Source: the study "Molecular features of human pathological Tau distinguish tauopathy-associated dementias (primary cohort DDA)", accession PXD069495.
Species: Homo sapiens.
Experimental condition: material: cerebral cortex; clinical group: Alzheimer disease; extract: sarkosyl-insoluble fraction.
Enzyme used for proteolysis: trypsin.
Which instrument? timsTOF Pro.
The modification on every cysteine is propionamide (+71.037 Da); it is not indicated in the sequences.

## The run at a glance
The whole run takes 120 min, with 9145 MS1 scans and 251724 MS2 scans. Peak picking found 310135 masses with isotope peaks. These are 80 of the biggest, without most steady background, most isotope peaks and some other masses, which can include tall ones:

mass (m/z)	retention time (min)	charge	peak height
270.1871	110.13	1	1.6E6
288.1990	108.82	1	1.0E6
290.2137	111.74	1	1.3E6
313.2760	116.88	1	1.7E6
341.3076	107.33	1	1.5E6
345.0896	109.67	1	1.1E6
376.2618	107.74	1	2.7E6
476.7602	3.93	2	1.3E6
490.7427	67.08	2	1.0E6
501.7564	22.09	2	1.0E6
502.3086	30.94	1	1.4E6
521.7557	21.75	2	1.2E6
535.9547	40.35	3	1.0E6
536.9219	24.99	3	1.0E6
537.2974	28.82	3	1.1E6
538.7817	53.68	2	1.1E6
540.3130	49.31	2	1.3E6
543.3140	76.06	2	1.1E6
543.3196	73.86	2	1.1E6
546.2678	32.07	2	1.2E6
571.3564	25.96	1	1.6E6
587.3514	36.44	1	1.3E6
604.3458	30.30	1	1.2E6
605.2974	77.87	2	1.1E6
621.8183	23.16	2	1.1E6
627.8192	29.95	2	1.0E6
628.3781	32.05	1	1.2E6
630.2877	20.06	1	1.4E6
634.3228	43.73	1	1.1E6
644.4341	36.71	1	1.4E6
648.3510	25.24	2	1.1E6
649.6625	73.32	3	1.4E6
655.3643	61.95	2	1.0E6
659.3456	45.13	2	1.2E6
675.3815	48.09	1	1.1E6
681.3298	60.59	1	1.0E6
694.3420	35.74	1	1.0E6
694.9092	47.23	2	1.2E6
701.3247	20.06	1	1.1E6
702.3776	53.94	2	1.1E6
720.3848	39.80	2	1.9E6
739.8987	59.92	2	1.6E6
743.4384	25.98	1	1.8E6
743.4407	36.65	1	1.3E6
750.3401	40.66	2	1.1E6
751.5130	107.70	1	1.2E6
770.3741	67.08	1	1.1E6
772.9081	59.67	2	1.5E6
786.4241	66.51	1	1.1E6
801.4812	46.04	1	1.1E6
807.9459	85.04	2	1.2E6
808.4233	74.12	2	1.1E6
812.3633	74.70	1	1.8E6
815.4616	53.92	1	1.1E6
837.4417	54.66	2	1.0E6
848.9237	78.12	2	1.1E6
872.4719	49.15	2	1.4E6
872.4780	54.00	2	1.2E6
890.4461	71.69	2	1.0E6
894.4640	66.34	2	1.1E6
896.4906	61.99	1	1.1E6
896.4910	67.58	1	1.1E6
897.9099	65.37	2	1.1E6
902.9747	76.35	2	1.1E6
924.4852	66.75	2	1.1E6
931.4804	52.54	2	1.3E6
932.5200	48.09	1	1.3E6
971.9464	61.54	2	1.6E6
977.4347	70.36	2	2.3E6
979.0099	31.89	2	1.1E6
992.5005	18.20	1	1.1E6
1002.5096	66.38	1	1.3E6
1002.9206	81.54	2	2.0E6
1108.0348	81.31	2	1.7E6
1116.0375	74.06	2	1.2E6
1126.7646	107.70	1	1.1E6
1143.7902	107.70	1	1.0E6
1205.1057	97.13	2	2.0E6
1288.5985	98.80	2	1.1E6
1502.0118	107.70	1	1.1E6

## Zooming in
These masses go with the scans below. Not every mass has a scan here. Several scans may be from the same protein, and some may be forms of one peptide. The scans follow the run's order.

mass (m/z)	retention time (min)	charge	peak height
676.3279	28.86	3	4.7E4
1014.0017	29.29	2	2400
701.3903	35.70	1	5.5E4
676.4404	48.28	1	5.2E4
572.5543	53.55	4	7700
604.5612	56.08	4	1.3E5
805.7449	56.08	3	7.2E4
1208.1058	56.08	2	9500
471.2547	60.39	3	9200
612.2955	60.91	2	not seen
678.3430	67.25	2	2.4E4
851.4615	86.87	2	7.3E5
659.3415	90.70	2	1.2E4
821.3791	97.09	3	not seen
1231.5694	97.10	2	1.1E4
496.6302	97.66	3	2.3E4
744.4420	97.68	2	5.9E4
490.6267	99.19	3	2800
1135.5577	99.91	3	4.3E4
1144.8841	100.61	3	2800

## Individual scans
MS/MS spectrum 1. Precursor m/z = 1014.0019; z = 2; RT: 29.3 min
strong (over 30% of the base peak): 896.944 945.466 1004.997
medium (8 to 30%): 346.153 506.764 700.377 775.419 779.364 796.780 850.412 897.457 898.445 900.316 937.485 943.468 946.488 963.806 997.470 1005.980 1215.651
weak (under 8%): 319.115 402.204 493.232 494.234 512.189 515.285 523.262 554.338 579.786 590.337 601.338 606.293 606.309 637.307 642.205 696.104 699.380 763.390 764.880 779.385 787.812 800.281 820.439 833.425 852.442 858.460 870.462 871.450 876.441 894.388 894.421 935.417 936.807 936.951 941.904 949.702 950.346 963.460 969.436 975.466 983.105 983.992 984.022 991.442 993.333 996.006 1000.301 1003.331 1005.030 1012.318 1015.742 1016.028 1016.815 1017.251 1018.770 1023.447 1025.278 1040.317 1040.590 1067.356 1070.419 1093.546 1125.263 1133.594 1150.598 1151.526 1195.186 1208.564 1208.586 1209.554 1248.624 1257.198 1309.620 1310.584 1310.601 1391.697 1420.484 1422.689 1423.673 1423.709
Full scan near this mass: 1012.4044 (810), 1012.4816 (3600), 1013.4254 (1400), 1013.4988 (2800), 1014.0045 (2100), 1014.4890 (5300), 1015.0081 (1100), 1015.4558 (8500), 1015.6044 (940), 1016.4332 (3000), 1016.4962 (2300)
Fragment ions: 1004.997 is precursor-18^2, 896.944 is y(16)^2, 945.466 is y(17)^2, 700.377 is b(6)-18, 346.153 is b(3)-18, 1309.620 is y(12), 936.951 is y(17)-17^2, 523.262 is y(4), 637.307 is y(5), 779.385 is y(7), 1151.526 is y(10), 894.421 is y(8), 858.460 is b(8)-18, 1023.447 is y(9), 1248.624 is b(11), 1133.594 is b(10), 1208.564 is y(11), 1422.689 is y(13), 876.441 is b(8)
Possible identities:
1. HPEQLITGKEDAANNYAR, 0.99
From: Tubulin alpha-1B chain (TUBA1B, P68363) (or a close relative)

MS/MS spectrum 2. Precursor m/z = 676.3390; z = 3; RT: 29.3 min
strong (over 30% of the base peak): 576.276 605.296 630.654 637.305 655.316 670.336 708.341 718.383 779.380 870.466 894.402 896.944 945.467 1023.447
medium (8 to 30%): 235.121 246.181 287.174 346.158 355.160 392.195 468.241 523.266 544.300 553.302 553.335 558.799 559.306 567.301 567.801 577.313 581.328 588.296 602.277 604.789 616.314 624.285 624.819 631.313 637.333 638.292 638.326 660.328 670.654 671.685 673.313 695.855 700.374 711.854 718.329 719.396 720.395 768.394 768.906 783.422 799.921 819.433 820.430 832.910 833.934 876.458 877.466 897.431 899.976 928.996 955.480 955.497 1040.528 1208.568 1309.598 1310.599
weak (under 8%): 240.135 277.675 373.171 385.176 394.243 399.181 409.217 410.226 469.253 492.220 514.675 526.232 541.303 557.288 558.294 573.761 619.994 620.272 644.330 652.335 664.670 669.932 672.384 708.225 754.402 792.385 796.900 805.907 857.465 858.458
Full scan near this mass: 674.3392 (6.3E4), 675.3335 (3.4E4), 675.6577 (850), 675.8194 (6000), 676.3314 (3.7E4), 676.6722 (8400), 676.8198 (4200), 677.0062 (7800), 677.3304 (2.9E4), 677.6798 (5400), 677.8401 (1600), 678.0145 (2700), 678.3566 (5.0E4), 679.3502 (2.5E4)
Same neutral mass as scan 1, at another charge and at about the same time. Shared peaks include that scan's y(5), y(7), y(8), y(9), y(11), y(12), y(16)^2 and y(17)^2.
Fragment ions: 605.296 is b(5), 779.380 is y(7), 708.341 is y(6), 670.336 is precursor-18^3, 894.402 is y(8), 1023.447 is y(9), 637.305 is y(5), 945.467 is y(17)^2, 718.383 is b(6), 896.944 is y(16)^2, 630.654 is y(17)^3, 655.316 is y(12)^2, 576.276 is y(10)^2, 670.654 is precursor-17^3, 700.374 is b(6)-18, 768.394 is y(14)^2, 581.328 is internal PEQLI, 877.466 is b(8) M+1, 346.158 is y(6)-17^2, 1310.599 is y(12) M+1, 876.458 is b(8), 577.313 is a(5), 567.801 is b(10)^2 M+1, 1208.568 is y(11), 660.328 is b(12)^2, 567.301 is b(10)^2, 624.819 is b(11)^2, 1309.598 is y(12), 355.160 is internal PEQ, 819.433 is b(7), 392.195 is y(3)-17, 235.121 is b(2), 604.789 is y(11)^2, 523.266 is y(4), 695.855 is b(13)^2, 711.854 is y(13)^2, 558.799 is b(10)-17^2, 287.174 is internal TGK, 492.220 is b(4), 409.217 is y(3), 858.458 is b(8)-18, 558.294 is b(10)-18^2, 410.226 is b(7)^2, 620.272 is y(5)-17, 373.171 is internal KED
Possible identities:
1. HPEQLITGKEDAANNYAR, 0.99
From: Tubulin alpha-1B chain (TUBA1B, P68363) (or a close relative)

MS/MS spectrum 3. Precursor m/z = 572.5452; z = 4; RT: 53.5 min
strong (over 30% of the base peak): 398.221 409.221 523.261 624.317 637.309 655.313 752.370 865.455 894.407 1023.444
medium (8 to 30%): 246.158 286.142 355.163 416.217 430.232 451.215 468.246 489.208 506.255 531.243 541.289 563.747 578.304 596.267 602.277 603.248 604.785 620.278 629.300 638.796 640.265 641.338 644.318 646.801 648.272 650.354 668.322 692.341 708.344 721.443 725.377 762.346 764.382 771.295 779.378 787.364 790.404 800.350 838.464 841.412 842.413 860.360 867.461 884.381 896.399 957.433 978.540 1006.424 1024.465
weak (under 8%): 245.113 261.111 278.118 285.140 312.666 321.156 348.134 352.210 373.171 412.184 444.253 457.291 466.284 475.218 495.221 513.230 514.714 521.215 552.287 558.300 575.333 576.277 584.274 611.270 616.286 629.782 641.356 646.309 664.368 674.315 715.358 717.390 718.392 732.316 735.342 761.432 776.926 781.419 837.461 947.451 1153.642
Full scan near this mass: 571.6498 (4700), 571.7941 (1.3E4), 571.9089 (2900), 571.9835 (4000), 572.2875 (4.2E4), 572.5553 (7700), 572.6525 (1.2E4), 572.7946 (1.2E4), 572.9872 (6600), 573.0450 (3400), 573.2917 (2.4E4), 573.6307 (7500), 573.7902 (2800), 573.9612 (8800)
Relative to scan 2, the neutral mass is about 260.16 Da heavier. Recurring here: that scan's y(5), y(6), y(7), y(8), y(9), y(10)^2, y(11)^2 and y(12)^2. Shifted by that mass, divided by the ion's charge: scan 2's b(4) to 752.370 (b(6) here), b(5) to 865.455 (b(7) here), b(6) to 978.540 (b(8) here), b(12)^2 to 790.404 (b(14)^2 here).
Fragment ions: 752.370 is b(6), 398.221 is b(3), 865.455 is b(7), 637.309 is y(5), 523.261 is y(4), 409.221 is y(3), 655.313 is y(12)^2, 1023.444 is y(9), 894.407 is y(8), 624.317 is b(5), 779.378 is y(7), 468.246 is internal PEQL, 708.344 is y(6), 620.278 is y(5)-17, 355.163 is internal PEQ, 596.267 is y(11)-17^2, 646.801 is y(12)-17^2, 604.785 is y(11)^2, 416.217 is internal TGKE, 246.158 is y(2), 978.540 is b(8), 762.346 is y(7)-17, 1006.424 is y(9)-17, 790.404 is b(14)^2, 576.277 is y(10)^2, 735.342 is b(6)-17, 646.309 is y(12)-18^2, 373.171 is internal KED, 781.419 is b(14)-18^2, 837.461 is a(7), 312.666 is b(5)^2
Possible identities:
1. LFHPEQLITGKEDAANNYAR, 0.99
From: Tubulin alpha-1B chain (TUBA1B, P68363) (or a close relative)

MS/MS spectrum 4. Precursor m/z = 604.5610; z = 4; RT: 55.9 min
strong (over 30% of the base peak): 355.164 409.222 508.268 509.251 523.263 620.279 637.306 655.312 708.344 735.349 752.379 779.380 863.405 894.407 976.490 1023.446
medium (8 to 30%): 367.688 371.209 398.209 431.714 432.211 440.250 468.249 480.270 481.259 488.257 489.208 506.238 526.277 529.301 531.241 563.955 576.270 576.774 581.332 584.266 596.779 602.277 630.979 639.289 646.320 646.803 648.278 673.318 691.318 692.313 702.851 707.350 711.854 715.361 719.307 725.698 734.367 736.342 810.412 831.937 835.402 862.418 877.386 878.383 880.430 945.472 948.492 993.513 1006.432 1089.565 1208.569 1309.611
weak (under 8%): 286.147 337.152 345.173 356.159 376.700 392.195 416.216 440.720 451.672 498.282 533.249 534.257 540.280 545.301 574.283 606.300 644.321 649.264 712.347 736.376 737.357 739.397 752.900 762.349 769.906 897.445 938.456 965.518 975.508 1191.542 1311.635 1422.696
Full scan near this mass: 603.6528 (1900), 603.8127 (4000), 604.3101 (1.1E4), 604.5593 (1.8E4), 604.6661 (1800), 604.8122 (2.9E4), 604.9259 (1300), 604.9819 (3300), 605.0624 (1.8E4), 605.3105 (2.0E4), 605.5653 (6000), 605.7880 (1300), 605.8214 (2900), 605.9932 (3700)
Compared with scan 3, this peptide measures about 128.06 Da heavier. Shared peaks include that scan's y(4), y(5), y(6), y(7), y(8), y(9), y(10)^2 and y(12)^2. Moved by the same mass: that scan's b(3) to 526.277 (b(4) here), b(5) to 752.379 (b(6) here), b(6) to 880.430 (b(7) here), b(7) to 993.513 (b(8) here).
Fragment ions: 637.306 is y(5), 779.380 is y(7), 894.407 is y(8), 1023.446 is y(9), 708.344 is y(6), 863.405 is b(7)-17, 655.312 is y(12)^2, 508.268 is b(4)-18, 509.251 is b(4)-17, 523.263 is y(4), 752.379 is b(6), 735.349 is b(6)-17, 976.490 is b(8)-17, 409.222 is y(3), 355.164 is internal PEQ, 620.279 is y(5)-17, 880.430 is b(7), 711.854 is y(13)^2, 468.249 is internal PEQL, 432.211 is b(7)-17^2, 646.803 is y(12)-17^2, 1006.432 is y(9)-17, 506.238 is y(4)-17, 371.209 is b(3)-18, 862.418 is b(7)-18, 367.688 is b(6)-18^2, 431.714 is b(7)-18^2, 993.513 is b(8), 945.472 is y(17)^2, 488.257 is b(8)-18^2, 734.367 is b(6)-18, 581.332 is internal PEQLI, 576.774 is y(10)^2 M+1, 1309.611 is y(12), 1208.569 is y(11), 691.318 is y(6)-17, 702.851 is y(13)-18^2, 1089.565 is b(9)-17, 576.270 is y(10)^2, 526.277 is b(4), 810.412 is b(14)-17^2, 877.386 is y(8)-17, 965.518 is a(8), 416.216 is internal TGKE, 392.195 is y(3)-17, 1191.542 is y(11)-17, 762.349 is y(7)-17, 337.152 is internal PEQ-18, 606.300 is b(5)-17, 752.900 is b(13)-17^2, 975.508 is b(8)-18, 938.456 is b(17)-17^2, 1422.696 is y(13), 440.720 is b(7)^2, 498.282 is a(4)
Possible identities:
1. QLFHPEQLITGKEDAANNYAR, 0.99
From: Tubulin alpha-1B chain (TUBA1B, P68363) (or a close relative)

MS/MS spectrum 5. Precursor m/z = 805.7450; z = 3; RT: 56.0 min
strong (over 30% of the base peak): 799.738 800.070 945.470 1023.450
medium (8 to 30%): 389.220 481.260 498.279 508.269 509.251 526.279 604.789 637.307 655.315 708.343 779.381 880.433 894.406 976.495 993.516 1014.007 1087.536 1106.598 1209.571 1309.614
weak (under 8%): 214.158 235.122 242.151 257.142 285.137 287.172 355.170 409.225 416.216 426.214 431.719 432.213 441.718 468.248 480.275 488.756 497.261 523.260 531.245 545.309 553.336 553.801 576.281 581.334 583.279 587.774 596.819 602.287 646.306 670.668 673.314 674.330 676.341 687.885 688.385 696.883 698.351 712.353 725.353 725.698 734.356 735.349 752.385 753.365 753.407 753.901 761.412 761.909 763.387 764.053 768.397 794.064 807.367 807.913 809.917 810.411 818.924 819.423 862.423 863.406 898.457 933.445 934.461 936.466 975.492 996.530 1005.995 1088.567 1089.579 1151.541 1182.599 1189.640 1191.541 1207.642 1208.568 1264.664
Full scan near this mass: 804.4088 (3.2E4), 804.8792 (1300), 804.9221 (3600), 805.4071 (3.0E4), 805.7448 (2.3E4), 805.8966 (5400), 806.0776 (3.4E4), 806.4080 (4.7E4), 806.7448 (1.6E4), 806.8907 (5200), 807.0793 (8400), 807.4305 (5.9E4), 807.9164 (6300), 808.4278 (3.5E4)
The same neutral mass as scan 4, in a different charge state and at about the same time. The peaks in common include scan 4's y(7), y(8), y(9), y(10)^2, y(11), y(12), y(12)^2 and y(17)^2.
Fragment ions: 800.070 is precursor-17^3, 799.738 is precursor-18^3, 945.470 is y(17)^2, 1023.450 is y(9), 894.406 is y(8), 779.381 is y(7), 655.315 is y(12)^2, 708.343 is y(6), 1014.007 is y(18)^2, 1309.614 is y(12), 637.307 is y(5), 1087.536 is y(19)^2, 526.279 is b(4), 509.251 is b(4)-17, 993.516 is b(8), 976.495 is b(8)-17, 1106.598 is b(9), 880.433 is b(7), 604.789 is y(11)^2, 498.279 is a(4), 1209.571 is y(11) M+1, 508.269 is b(4)-18, 389.220 is b(3), 1208.568 is y(11), 752.385 is b(6), 576.281 is y(10)^2, 819.423 is b(14)^2 M+1, 1089.579 is b(9)-17, 468.248 is internal PEQL, 676.341 is y(18)^3, 863.406 is b(7)-17, 287.172 is internal TGK, 810.411 is b(14)-17^2, 242.151 is b(2), 432.213 is b(7)-17^2, 818.924 is b(14)^2, 761.412 is b(13)^2, 214.158 is a(2), 1189.640 is b(10)-18, 285.137 is internal FH, 688.385 is b(12)-17^2, 488.756 is b(8)-17^2, 257.142 is internal FH-28, 581.334 is internal PEQLI, 936.466 is y(17)-18^2, 1151.541 is y(10), 431.719 is b(7)-18^2, 646.306 is y(12)-18^2, 416.216 is internal TGKE, 1191.541 is y(11)-17, 768.397 is y(14)^2, 696.883 is b(12)^2, 523.260 is y(4), 687.885 is b(12)-18^2, 735.349 is b(6)-17, 553.801 is b(9)^2, 497.261 is b(8)^2, 734.356 is b(6)-18, 409.225 is y(3), 1207.642 is b(10), 1264.664 is b(11), 809.917 is b(14)-18^2, 975.492 is b(8)-18, 862.423 is b(7)-18
Possible identities:
1. QLFHPEQLITGKEDAANNYAR, 0.99
From: Tubulin alpha-1B chain (TUBA1B, P68363) (or a close relative)

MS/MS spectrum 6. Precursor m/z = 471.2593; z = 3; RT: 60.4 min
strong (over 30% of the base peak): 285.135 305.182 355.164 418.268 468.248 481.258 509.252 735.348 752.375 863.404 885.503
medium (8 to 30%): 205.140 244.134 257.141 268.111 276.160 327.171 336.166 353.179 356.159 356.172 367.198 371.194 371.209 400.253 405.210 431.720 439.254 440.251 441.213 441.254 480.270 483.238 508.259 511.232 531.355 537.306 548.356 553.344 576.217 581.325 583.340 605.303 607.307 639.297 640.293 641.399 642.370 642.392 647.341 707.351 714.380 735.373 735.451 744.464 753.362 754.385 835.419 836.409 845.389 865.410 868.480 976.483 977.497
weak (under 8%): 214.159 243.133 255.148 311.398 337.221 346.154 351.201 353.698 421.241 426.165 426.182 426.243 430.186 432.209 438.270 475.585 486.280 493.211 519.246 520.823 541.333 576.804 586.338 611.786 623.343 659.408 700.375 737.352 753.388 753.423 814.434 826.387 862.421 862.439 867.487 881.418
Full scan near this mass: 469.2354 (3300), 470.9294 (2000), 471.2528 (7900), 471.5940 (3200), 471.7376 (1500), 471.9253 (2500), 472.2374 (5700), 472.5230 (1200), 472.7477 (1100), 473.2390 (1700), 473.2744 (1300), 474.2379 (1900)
Fragment ions: 509.252 is b(4)-18, 735.348 is b(6)-18, 305.182 is y(3), 355.164 is internal PEQ, 863.404 is b(7)-18, 468.248 is internal PEQL, 885.503 is y(8), 418.268 is y(4), 531.355 is y(5), 642.392 is y(6)-17, 753.362 is b(6), 868.480 is y(8)-17, 511.232 is internal FHPE, 400.253 is y(4)-18, 976.483 is b(8)-18, 371.194 is internal EQL, 641.399 is y(6)-18, 441.213 is b(7)^2, 432.209 is b(7)-18^2, 867.487 is y(8)-18, 576.804 is y(10)-17^2, 243.133 is b(2), 881.418 is b(7), 659.408 is y(6)
Possible identities:
1. Q[Deamidated]LFHPEQLITGK, 0.50
2. Q[Deamidated]IFHPEQLITGK, 0.50
The I/L forms fit the peaks equally well.
From: Tubulin alpha-1B chain (TUBA1B, P68363) (or a close relative)

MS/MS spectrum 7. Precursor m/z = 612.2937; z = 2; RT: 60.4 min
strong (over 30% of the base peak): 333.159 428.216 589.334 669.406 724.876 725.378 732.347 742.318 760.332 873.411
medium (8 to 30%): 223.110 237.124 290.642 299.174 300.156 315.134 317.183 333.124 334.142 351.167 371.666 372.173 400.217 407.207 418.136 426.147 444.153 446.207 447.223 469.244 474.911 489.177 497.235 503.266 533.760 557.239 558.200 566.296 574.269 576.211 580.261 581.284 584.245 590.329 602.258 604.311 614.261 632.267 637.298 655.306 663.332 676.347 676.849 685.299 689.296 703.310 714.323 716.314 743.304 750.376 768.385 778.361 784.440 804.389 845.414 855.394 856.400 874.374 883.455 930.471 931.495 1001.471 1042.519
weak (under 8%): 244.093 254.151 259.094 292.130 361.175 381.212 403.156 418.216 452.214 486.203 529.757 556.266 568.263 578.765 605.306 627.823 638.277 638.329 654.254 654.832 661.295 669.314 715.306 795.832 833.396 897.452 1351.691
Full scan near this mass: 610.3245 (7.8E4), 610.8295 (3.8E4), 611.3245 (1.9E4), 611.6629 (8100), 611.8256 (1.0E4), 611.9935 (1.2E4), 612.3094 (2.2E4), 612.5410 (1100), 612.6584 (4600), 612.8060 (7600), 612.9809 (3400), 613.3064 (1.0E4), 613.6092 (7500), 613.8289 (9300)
Fragment ions: 760.332 is b(7), 873.411 is b(8), 333.159 is y(3)-18, 428.216 is b(4), 742.318 is b(7)-18, 602.258 is b(5), 743.304 is b(7)-17, 351.167 is y(3), 845.414 is a(8), 574.269 is a(5), 400.217 is a(4), 703.310 is b(6), 604.311 is y(6)-18, 685.299 is b(6)-18, 1001.471 is b(9), 300.156 is b(3), 489.177 is internal ADQC, 334.142 is y(3)-17, 333.124 is internal CTG, 223.110 is y(2), 446.207 is internal CTGL, 584.245 is b(5)-18, 299.174 is internal GLQ, 856.400 is b(8)-17, 447.223 is y(4)-17, 855.394 is b(8)-18, 778.361 is y(7)-18
Possible identities:
1. LADQCTGLQGF, 0.99
From: Tubulin alpha-1B chain (TUBA1B, P68363) (or a close relative)

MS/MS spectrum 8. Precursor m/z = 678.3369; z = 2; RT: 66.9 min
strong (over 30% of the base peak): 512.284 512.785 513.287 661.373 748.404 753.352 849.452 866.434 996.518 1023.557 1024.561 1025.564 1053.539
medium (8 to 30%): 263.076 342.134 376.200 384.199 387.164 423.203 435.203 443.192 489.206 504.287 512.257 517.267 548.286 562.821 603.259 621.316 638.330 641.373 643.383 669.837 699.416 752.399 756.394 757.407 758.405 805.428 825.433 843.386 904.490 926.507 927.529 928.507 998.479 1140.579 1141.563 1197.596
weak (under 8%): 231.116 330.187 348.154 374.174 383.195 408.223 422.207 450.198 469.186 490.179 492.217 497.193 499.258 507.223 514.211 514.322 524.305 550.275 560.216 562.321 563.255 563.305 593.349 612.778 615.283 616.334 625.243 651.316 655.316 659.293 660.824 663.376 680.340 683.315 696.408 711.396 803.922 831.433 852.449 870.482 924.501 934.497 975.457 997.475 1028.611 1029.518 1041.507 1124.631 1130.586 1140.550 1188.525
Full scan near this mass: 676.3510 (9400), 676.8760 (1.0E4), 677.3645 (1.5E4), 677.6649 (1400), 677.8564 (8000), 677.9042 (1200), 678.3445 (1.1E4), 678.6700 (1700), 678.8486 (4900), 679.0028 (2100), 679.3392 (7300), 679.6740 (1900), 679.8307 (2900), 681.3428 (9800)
Fragment ions: 849.452 is y(7), 748.404 is y(6), 661.373 is y(5), 1053.539 is y(9), 996.518 is y(8), 435.203 is y(3), 548.286 is y(4), 1197.596 is y(11), 1140.579 is y(10), 489.206 is b(6)-18, 831.433 is y(7)-18, 374.174 is internal LME, 507.223 is b(6)
Possible identities:
1. GTGSGFTSLLMER, 0.99
From: Tubulin alpha-1B chain (TUBA1B, P68363) (or a close relative)

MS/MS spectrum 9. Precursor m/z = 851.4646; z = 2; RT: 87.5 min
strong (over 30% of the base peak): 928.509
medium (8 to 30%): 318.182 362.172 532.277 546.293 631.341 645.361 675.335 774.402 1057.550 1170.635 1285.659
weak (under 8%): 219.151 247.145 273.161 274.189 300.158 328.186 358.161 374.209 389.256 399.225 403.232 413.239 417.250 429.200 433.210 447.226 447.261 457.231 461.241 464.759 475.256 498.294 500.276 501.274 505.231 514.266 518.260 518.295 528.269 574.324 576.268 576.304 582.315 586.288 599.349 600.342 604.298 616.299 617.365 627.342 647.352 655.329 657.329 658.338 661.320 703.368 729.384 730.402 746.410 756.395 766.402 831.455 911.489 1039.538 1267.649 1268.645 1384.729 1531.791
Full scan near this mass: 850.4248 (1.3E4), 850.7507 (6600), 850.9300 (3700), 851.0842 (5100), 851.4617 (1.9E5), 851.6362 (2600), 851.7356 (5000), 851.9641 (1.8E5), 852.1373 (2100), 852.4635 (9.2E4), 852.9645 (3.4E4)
Fragment ions: 928.509 is y(8), 1057.550 is y(9), 1285.659 is y(11), 318.182 is b(3), 362.172 is internal FVD, 774.402 is b(7), 532.277 is b(5), 645.361 is b(6), 1170.635 is y(10), 631.341 is y(5), 417.250 is b(4), 1384.729 is y(12), 627.342 is b(6)-18, 518.260 is y(4), 617.365 is a(6), 403.232 is y(3), 389.256 is a(4), 475.256 is internal FVDL, 514.266 is b(5)-18, 746.410 is a(7), 730.402 is y(6), 457.231 is internal VDLE, 831.455 is y(7), 358.161 is internal DLE, 464.759 is y(8)^2, 1039.538 is y(9)-18, 756.395 is b(7)-18, 461.241 is internal VFVD, 219.151 is internal VF-28, 911.489 is y(8)-17, 1268.645 is y(11)-17, 247.145 is internal VF, 328.186 is internal VDL, 1531.791 is y(13), 766.402 is y(13)^2, 274.189 is y(2), 655.329 is internal PTVIDE, 1267.649 is y(11)-18
Possible identities:
1. AVFVDLEPTVIDEVR, 0.99
From: Tubulin alpha-1B chain (TUBA1B, P68363) (or a close relative)

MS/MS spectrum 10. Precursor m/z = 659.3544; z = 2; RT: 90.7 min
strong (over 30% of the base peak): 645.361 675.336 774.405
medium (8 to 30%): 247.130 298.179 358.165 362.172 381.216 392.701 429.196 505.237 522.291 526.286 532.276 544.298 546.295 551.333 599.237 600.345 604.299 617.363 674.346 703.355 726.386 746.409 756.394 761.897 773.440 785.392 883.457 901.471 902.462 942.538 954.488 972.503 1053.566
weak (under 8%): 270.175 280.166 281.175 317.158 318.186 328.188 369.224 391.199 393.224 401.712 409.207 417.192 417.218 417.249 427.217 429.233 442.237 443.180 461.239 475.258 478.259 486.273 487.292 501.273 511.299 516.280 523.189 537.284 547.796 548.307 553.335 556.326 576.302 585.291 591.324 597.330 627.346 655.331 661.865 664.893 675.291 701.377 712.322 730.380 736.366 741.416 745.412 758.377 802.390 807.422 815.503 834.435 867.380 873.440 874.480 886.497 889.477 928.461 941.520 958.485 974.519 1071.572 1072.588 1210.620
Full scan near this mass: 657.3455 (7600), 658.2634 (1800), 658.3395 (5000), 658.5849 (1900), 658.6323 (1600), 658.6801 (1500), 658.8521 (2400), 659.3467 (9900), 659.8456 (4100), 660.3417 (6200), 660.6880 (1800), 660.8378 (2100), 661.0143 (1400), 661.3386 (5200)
Compared with scan 9, this peptide measures about 384.22 Da lighter. Shared peaks include that scan's b(4), b(5), b(6) and b(7). Shifted by that mass: that scan's y(8) to 544.298 (y(5) here).
Fragment ions: 774.405 is b(7), 645.361 is b(6), 544.298 is y(5), 247.130 is y(2), 972.503 is b(9), 532.276 is b(5), 1053.566 is b(10)-18, 362.172 is internal FVD, 746.409 is a(7), 756.394 is b(7)-18, 298.179 is internal PTV, 954.488 is b(9)-18, 526.286 is y(5)-18, 617.363 is a(6), 475.258 is internal FVDL, 655.331 is y(6)-18, 1071.572 is b(10), 417.249 is b(4), 280.166 is internal PTV-18, 427.217 is internal EPTV, 627.346 is b(6)-18, 461.239 is internal VFVD, 429.233 is y(4)-18, 328.188 is y(3)-18
Possible identities:
1. AVFVDLEPTVID, 0.99
From: Tubulin alpha-1B chain (TUBA1B, P68363) (or a close relative)

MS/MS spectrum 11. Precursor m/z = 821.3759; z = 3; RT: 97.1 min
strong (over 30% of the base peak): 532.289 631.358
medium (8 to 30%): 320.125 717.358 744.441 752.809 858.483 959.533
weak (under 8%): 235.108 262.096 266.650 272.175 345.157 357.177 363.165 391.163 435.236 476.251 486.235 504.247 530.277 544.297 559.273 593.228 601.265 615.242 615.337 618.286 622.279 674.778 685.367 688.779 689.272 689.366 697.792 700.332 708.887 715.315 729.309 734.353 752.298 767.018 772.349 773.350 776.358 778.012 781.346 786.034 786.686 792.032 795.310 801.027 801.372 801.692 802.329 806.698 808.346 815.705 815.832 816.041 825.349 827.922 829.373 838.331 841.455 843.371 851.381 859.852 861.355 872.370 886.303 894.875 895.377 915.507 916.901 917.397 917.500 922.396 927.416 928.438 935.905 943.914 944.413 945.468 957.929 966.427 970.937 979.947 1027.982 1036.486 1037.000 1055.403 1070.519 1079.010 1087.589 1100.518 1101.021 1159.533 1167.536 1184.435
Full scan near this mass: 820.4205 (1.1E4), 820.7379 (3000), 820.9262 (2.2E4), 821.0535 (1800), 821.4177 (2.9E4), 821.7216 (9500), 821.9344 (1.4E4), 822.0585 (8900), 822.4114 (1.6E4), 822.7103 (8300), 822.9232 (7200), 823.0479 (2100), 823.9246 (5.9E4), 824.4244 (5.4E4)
Fragment ions: 532.289 is y(4), 631.358 is y(5), 744.441 is y(6), 959.533 is y(8), 858.483 is y(7), 717.358 is b(7), 320.125 is b(3), 391.163 is b(4), 476.251 is a(5), 689.366 is a(7), 601.265 is b(6)-17, 504.247 is b(5), 266.650 is y(4)^2, 618.286 is b(6), 700.332 is b(7)-17, 435.236 is y(3), 1101.021 is y(19)^2 M+1, 235.108 is a(2), 363.165 is a(4), 1087.589 is y(9), 272.175 is y(2), 970.937 is y(16)-18^2, 486.235 is b(5)-18, 1036.486 is y(17)^2, 841.455 is y(7)-17, 357.177 is internal DGAL, 544.297 is y(9)^2, 979.947 is y(16)^2, 945.468 is b(9), 815.705 is precursor-17^3, 1100.518 is y(19)^2, 1027.982 is y(17)-17^2, 928.438 is b(9)-17
Possible identities:
1. FDGALNVDLTEFQTNLVPYPR with an iron(III) ion in place of three protons (+52.911 Da) (unlocalised), 0.90
From: Tubulin alpha-1B chain (TUBA1B, P68363) (or a close relative)

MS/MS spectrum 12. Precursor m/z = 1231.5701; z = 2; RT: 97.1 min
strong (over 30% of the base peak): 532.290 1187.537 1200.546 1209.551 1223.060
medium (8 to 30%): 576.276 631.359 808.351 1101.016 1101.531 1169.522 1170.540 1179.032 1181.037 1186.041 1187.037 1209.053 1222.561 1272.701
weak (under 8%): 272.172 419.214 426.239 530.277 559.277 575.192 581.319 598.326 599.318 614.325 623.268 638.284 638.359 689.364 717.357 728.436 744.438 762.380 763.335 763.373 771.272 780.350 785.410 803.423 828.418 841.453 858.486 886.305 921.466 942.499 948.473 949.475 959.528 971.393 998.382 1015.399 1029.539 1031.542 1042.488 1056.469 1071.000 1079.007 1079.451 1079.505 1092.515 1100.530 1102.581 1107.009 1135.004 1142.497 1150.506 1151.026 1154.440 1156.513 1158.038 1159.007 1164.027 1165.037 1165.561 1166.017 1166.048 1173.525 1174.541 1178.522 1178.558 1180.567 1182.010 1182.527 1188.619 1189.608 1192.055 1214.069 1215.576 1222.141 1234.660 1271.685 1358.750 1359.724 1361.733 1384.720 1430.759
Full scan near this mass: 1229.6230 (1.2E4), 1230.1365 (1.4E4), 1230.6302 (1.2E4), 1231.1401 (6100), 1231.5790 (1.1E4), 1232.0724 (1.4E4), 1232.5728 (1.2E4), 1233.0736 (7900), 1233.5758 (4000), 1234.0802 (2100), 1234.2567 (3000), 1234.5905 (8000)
Same neutral mass as scan 11, at another charge and at about the same time. A modification may sit on another residue here, which would move the fragments between the two sites. Recurring here: that scan's b(7), y(2), y(4), y(5), y(6), y(7), y(8) and y(19)^2.
Fragment ions: 532.290 is y(4), 1223.060 is precursor-17^2, 1222.561 is precursor-18^2, 631.359 is y(5), 858.486 is y(7), 744.438 is y(6), 841.453 is y(7)-17, 272.172 is y(2), 1158.038 is y(20)^2, 717.357 is b(7), 614.325 is y(5)-17, 942.499 is y(8)-17, 1234.660 is y(10), 998.382 is b(9), 689.364 is a(7), 959.528 is y(8), 1100.530 is y(19)^2
Possible identities:
1. FDGALNVDLTEFQTNLVPYPR and an iron(III) ion in place of three protons (+52.911 Da), position not fixed by the fragments, 0.90
From: Tubulin alpha-1B chain (TUBA1B, P68363) (or a close relative)

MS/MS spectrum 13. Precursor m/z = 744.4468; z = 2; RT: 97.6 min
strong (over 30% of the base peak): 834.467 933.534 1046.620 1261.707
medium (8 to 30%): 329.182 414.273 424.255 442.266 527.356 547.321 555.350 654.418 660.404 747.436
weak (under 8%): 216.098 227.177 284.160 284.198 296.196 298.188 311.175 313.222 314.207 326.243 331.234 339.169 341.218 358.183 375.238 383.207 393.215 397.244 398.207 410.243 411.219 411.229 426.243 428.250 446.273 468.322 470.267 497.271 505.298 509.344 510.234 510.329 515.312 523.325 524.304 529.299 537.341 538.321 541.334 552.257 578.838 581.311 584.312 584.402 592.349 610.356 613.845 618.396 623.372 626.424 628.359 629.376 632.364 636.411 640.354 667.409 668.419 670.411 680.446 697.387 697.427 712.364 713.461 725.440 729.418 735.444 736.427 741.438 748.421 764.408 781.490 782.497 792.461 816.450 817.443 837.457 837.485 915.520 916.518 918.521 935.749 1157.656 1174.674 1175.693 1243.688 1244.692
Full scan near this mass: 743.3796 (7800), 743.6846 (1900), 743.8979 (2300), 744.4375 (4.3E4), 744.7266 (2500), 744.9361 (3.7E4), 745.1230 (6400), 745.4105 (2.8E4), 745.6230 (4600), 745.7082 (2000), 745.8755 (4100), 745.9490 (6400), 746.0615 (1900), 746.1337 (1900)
Fragment ions: 933.534 is y(9), 834.467 is y(8), 1046.620 is y(10), 1261.707 is y(12), 747.436 is y(7), 555.350 is b(5), 547.321 is y(5), 329.182 is internal ISQ, 442.266 is b(4), 660.404 is y(6), 424.255 is b(4)-18, 654.418 is b(6), 527.356 is a(5), 414.273 is a(4), 537.341 is b(5)-18, 227.177 is b(2), 446.273 is y(4), 1174.674 is y(11), 578.838 is y(11)-18^2, 375.238 is y(3), 428.250 is internal SQIV, 216.098 is internal SQ, 538.321 is b(5)-17, 636.411 is b(6)-18, 916.518 is y(9)-17, 296.196 is b(3)-18, 1244.692 is y(12)-17, 314.207 is b(3), 1157.656 is y(11)-17, 816.450 is y(8)-18, 915.520 is y(9)-18, 735.444 is precursor-18^2, 817.443 is y(8)-17, 626.424 is a(6), 729.418 is y(7)-18, 341.218 is internal QIV
Possible identities:
1. LISQIVSSITASLR, 0.99
From: Tubulin alpha-1B chain (TUBA1B, P68363) (or a close relative)

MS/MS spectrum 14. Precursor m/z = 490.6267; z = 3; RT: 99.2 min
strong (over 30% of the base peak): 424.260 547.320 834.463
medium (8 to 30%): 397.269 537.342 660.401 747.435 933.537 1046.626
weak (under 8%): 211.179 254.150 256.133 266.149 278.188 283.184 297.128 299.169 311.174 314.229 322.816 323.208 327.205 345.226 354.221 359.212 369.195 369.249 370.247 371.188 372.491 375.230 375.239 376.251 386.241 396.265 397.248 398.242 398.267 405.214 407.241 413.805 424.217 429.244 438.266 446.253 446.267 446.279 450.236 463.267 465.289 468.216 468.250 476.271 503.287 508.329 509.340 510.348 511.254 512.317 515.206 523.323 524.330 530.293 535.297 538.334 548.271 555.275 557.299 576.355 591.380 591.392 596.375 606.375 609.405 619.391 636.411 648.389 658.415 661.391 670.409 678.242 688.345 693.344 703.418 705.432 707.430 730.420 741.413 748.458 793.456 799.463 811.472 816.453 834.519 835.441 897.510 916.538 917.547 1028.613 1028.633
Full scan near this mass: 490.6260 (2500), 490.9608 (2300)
Compared with scan 13, the neutral mass is about 18.02 Da lighter. Shared peaks include scan 13's y(3), y(4), y(5), y(6), y(7), y(8), y(9) and y(10). Moved by the same mass: scan 13's b(5) to 537.342, b(6) to 636.411.
Fragment ions: 547.320 is y(5), 834.463 is y(8), 424.260 is b(4), 660.401 is y(6), 537.342 is b(5), 933.537 is y(9), 747.435 is y(7), 1046.626 is y(10), 816.453 is y(8)-18, 446.267 is y(4), 636.411 is b(6), 793.456 is b(8)-17, 619.391 is b(6)-17, 311.174 is internal IS[Dehydrated]Q, 1028.613 is y(10)-18, 429.244 is y(4)-17, 705.432 is b(7)-18, 730.420 is y(7)-17, 375.239 is y(3), 278.188 is b(3)-18, 530.293 is y(5)-17
Possible identities:
1. LIS[Dehydrated]QIVSSITASLR, 0.85
From: Tubulin alpha-1B chain (TUBA1B, P68363) (or a close relative)

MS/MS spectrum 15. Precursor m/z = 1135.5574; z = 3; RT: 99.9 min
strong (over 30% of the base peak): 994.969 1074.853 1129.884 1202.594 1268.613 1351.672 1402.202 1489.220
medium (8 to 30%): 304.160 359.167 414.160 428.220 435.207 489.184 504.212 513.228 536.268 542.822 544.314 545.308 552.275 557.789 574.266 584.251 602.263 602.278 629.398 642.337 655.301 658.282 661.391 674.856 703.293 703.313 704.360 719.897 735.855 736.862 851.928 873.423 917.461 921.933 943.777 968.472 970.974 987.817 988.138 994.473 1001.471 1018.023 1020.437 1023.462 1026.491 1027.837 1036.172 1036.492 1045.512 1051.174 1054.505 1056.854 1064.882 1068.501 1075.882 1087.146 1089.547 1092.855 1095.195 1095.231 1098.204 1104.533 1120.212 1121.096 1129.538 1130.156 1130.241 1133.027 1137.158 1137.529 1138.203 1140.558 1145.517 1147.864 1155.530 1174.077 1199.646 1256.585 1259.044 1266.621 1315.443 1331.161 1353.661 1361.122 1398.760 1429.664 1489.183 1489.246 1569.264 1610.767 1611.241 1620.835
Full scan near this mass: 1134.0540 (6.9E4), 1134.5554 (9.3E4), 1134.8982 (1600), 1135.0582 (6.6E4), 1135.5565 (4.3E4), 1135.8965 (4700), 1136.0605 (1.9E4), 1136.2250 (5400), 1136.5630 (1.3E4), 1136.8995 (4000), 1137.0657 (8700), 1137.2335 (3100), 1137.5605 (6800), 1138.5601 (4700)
Against scan 7, the neutral mass is about 2181.08 Da heavier. Recurring here: scan 7's b(4), b(5), b(6), b(8) and b(9).
Fragment ions: 1202.594 is y(23)^2, 1129.884 is precursor-17^3, 994.969 is y(19)^2 M+1, 1351.672 is y(26)^2, 1489.220 is y(28)^2, 1402.202 is y(27)^2, 584.251 is b(5)-18, 1140.558 is y(10), 873.423 is b(8), 703.313 is b(6), 994.473 is y(19)^2, 1001.471 is b(9), 1266.621 is y(24)^2, 428.220 is b(4), 304.160 is y(2), 1610.767 is y(30)^2, 1129.538 is precursor-18^3, 602.263 is b(5), 574.266 is a(5), 1045.512 is b(20)-17^2, 435.207 is y(3), 1133.027 is b(22)^2, 968.472 is b(17)^2, 1174.077 is y(22)^2, 1104.533 is b(21)^2
Possible identities:
1. LADQCTGLQGFLVFHSFGGGTGSGFTSLLMER, 0.90
From: Tubulin alpha-1B chain (TUBA1B, P68363) (or a close relative)

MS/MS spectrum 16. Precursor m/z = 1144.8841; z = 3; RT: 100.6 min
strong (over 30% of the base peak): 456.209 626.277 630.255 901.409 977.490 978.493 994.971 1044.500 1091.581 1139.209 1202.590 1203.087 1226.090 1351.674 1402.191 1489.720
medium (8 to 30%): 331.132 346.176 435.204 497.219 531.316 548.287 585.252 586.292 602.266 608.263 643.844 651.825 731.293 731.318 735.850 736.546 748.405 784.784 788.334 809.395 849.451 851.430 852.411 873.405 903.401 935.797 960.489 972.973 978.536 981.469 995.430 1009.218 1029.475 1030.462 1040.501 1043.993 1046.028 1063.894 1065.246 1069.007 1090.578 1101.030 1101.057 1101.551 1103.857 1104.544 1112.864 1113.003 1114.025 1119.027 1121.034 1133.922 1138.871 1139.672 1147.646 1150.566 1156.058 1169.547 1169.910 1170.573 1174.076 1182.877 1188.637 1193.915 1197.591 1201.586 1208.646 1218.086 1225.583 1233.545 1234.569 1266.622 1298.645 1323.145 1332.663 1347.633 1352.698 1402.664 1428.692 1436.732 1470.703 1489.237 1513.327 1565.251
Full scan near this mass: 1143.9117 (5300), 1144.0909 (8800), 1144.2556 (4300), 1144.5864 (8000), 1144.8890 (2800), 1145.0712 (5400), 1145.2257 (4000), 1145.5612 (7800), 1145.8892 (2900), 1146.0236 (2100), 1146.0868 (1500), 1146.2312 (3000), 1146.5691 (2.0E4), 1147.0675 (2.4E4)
Compared with scan 15, the neutral mass is about 27.98 Da heavier. The peaks in common include scan 15's y(3), y(22)^2, y(23)^2, y(24)^2, y(26)^2, y(27)^2 and y(28)^2. Shifted by that mass: scan 15's b(4) to 456.209, b(5) to 630.255, b(6) to 731.293, b(8) to 901.409, b(9) to 1029.475.
Fragment ions: 978.493 is y(8)-18, 1203.087 is y(23)^2 M+1, 1139.209 is precursor-17^3, 630.255 is b(5), 456.209 is b(4), 1351.674 is y(26)^2, 1402.191 is y(27)^2, 901.409 is b(8), 1044.500 is y(20)^2 M+1, 1202.590 is y(23)^2, 1029.475 is b(9), 435.204 is y(3), 788.334 is b(7), 1266.622 is y(24)^2, 1489.237 is y(28)^2, 748.405 is y(6), 1043.993 is y(20)^2, 1138.871 is precursor-18^3, 731.293 is b(6), 548.287 is y(4), 1197.591 is y(11), 1174.076 is y(22)^2, 1233.545 is b(11), 1565.251 is b(30)^2, 852.411 is y(17)^2, 1323.145 is y(25)^2, 849.451 is y(7), 1298.645 is y(12), 1428.692 is b(13)-17
Possible identities:
1. [Formyl]-LADQCTGLQGFLVFHSFGGGTGSGFTSLLMER, 0.90
From: Tubulin alpha-1B chain (TUBA1B, P68363) (or a close relative)

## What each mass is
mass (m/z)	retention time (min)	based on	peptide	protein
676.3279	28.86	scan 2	HPEQLITGKEDAANNYAR	TUBA1B (or a close relative)
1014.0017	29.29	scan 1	HPEQLITGKEDAANNYAR	TUBA1B (or a close relative)
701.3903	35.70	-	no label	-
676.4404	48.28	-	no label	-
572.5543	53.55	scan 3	LFHPEQLITGKEDAANNYAR	TUBA1B (or a close relative)
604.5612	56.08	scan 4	QLFHPEQLITGKEDAANNYAR	TUBA1B (or a close relative)
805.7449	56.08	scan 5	QLFHPEQLITGKEDAANNYAR	TUBA1B (or a close relative)
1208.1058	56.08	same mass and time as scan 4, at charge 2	QLFHPEQLITGKEDAANNYAR	TUBA1B (or a close relative)
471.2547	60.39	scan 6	Q[Deamidated]LFHPEQLITGK (I or L uncertain)	TUBA1B (or a close relative)
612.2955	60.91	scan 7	LADQCTGLQGF	TUBA1B (or a close relative)
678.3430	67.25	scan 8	GTGSGFTSLLMER	TUBA1B (or a close relative)
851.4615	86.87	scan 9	AVFVDLEPTVIDEVR	TUBA1B (or a close relative)
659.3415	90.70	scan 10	AVFVDLEPTVID	TUBA1B (or a close relative)
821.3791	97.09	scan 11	FDGALNVDLTEFQTNLVPYPR with an iron(III) ion in place of three protons (+52.911 Da) (unlocalised)	TUBA1B (or a close relative)
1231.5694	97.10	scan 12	FDGALNVDLTEFQTNLVPYPR, carrying an iron(III) ion in place of three protons (+52.911 Da) at an undetermined site	TUBA1B (or a close relative)
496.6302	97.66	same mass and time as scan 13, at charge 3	LISQIVSSITASLR	TUBA1B (or a close relative)
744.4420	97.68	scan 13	LISQIVSSITASLR	TUBA1B (or a close relative)
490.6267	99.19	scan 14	LIS[Dehydrated]QIVSSITASLR	TUBA1B (or a close relative)
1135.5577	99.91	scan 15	LADQCTGLQGFLVFHSFGGGTGSGFTSLLMER	TUBA1B (or a close relative)
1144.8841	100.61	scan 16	[Formyl]-LADQCTGLQGFLVFHSFGGGTGSGFTSLLMER	TUBA1B (or a close relative)

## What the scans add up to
- Scans 1, 2, 3, 4, 5, 6, 7, 8, 9, 10, 11, 12, 13, 14, 15 and 16: 11 peptides of Tubulin alpha-1B chain (TUBA1B, P68363). These scans cover residues 65-79, 85-105, 125-156 and 230-264 of its 451 residues. Each could also come from a close relative.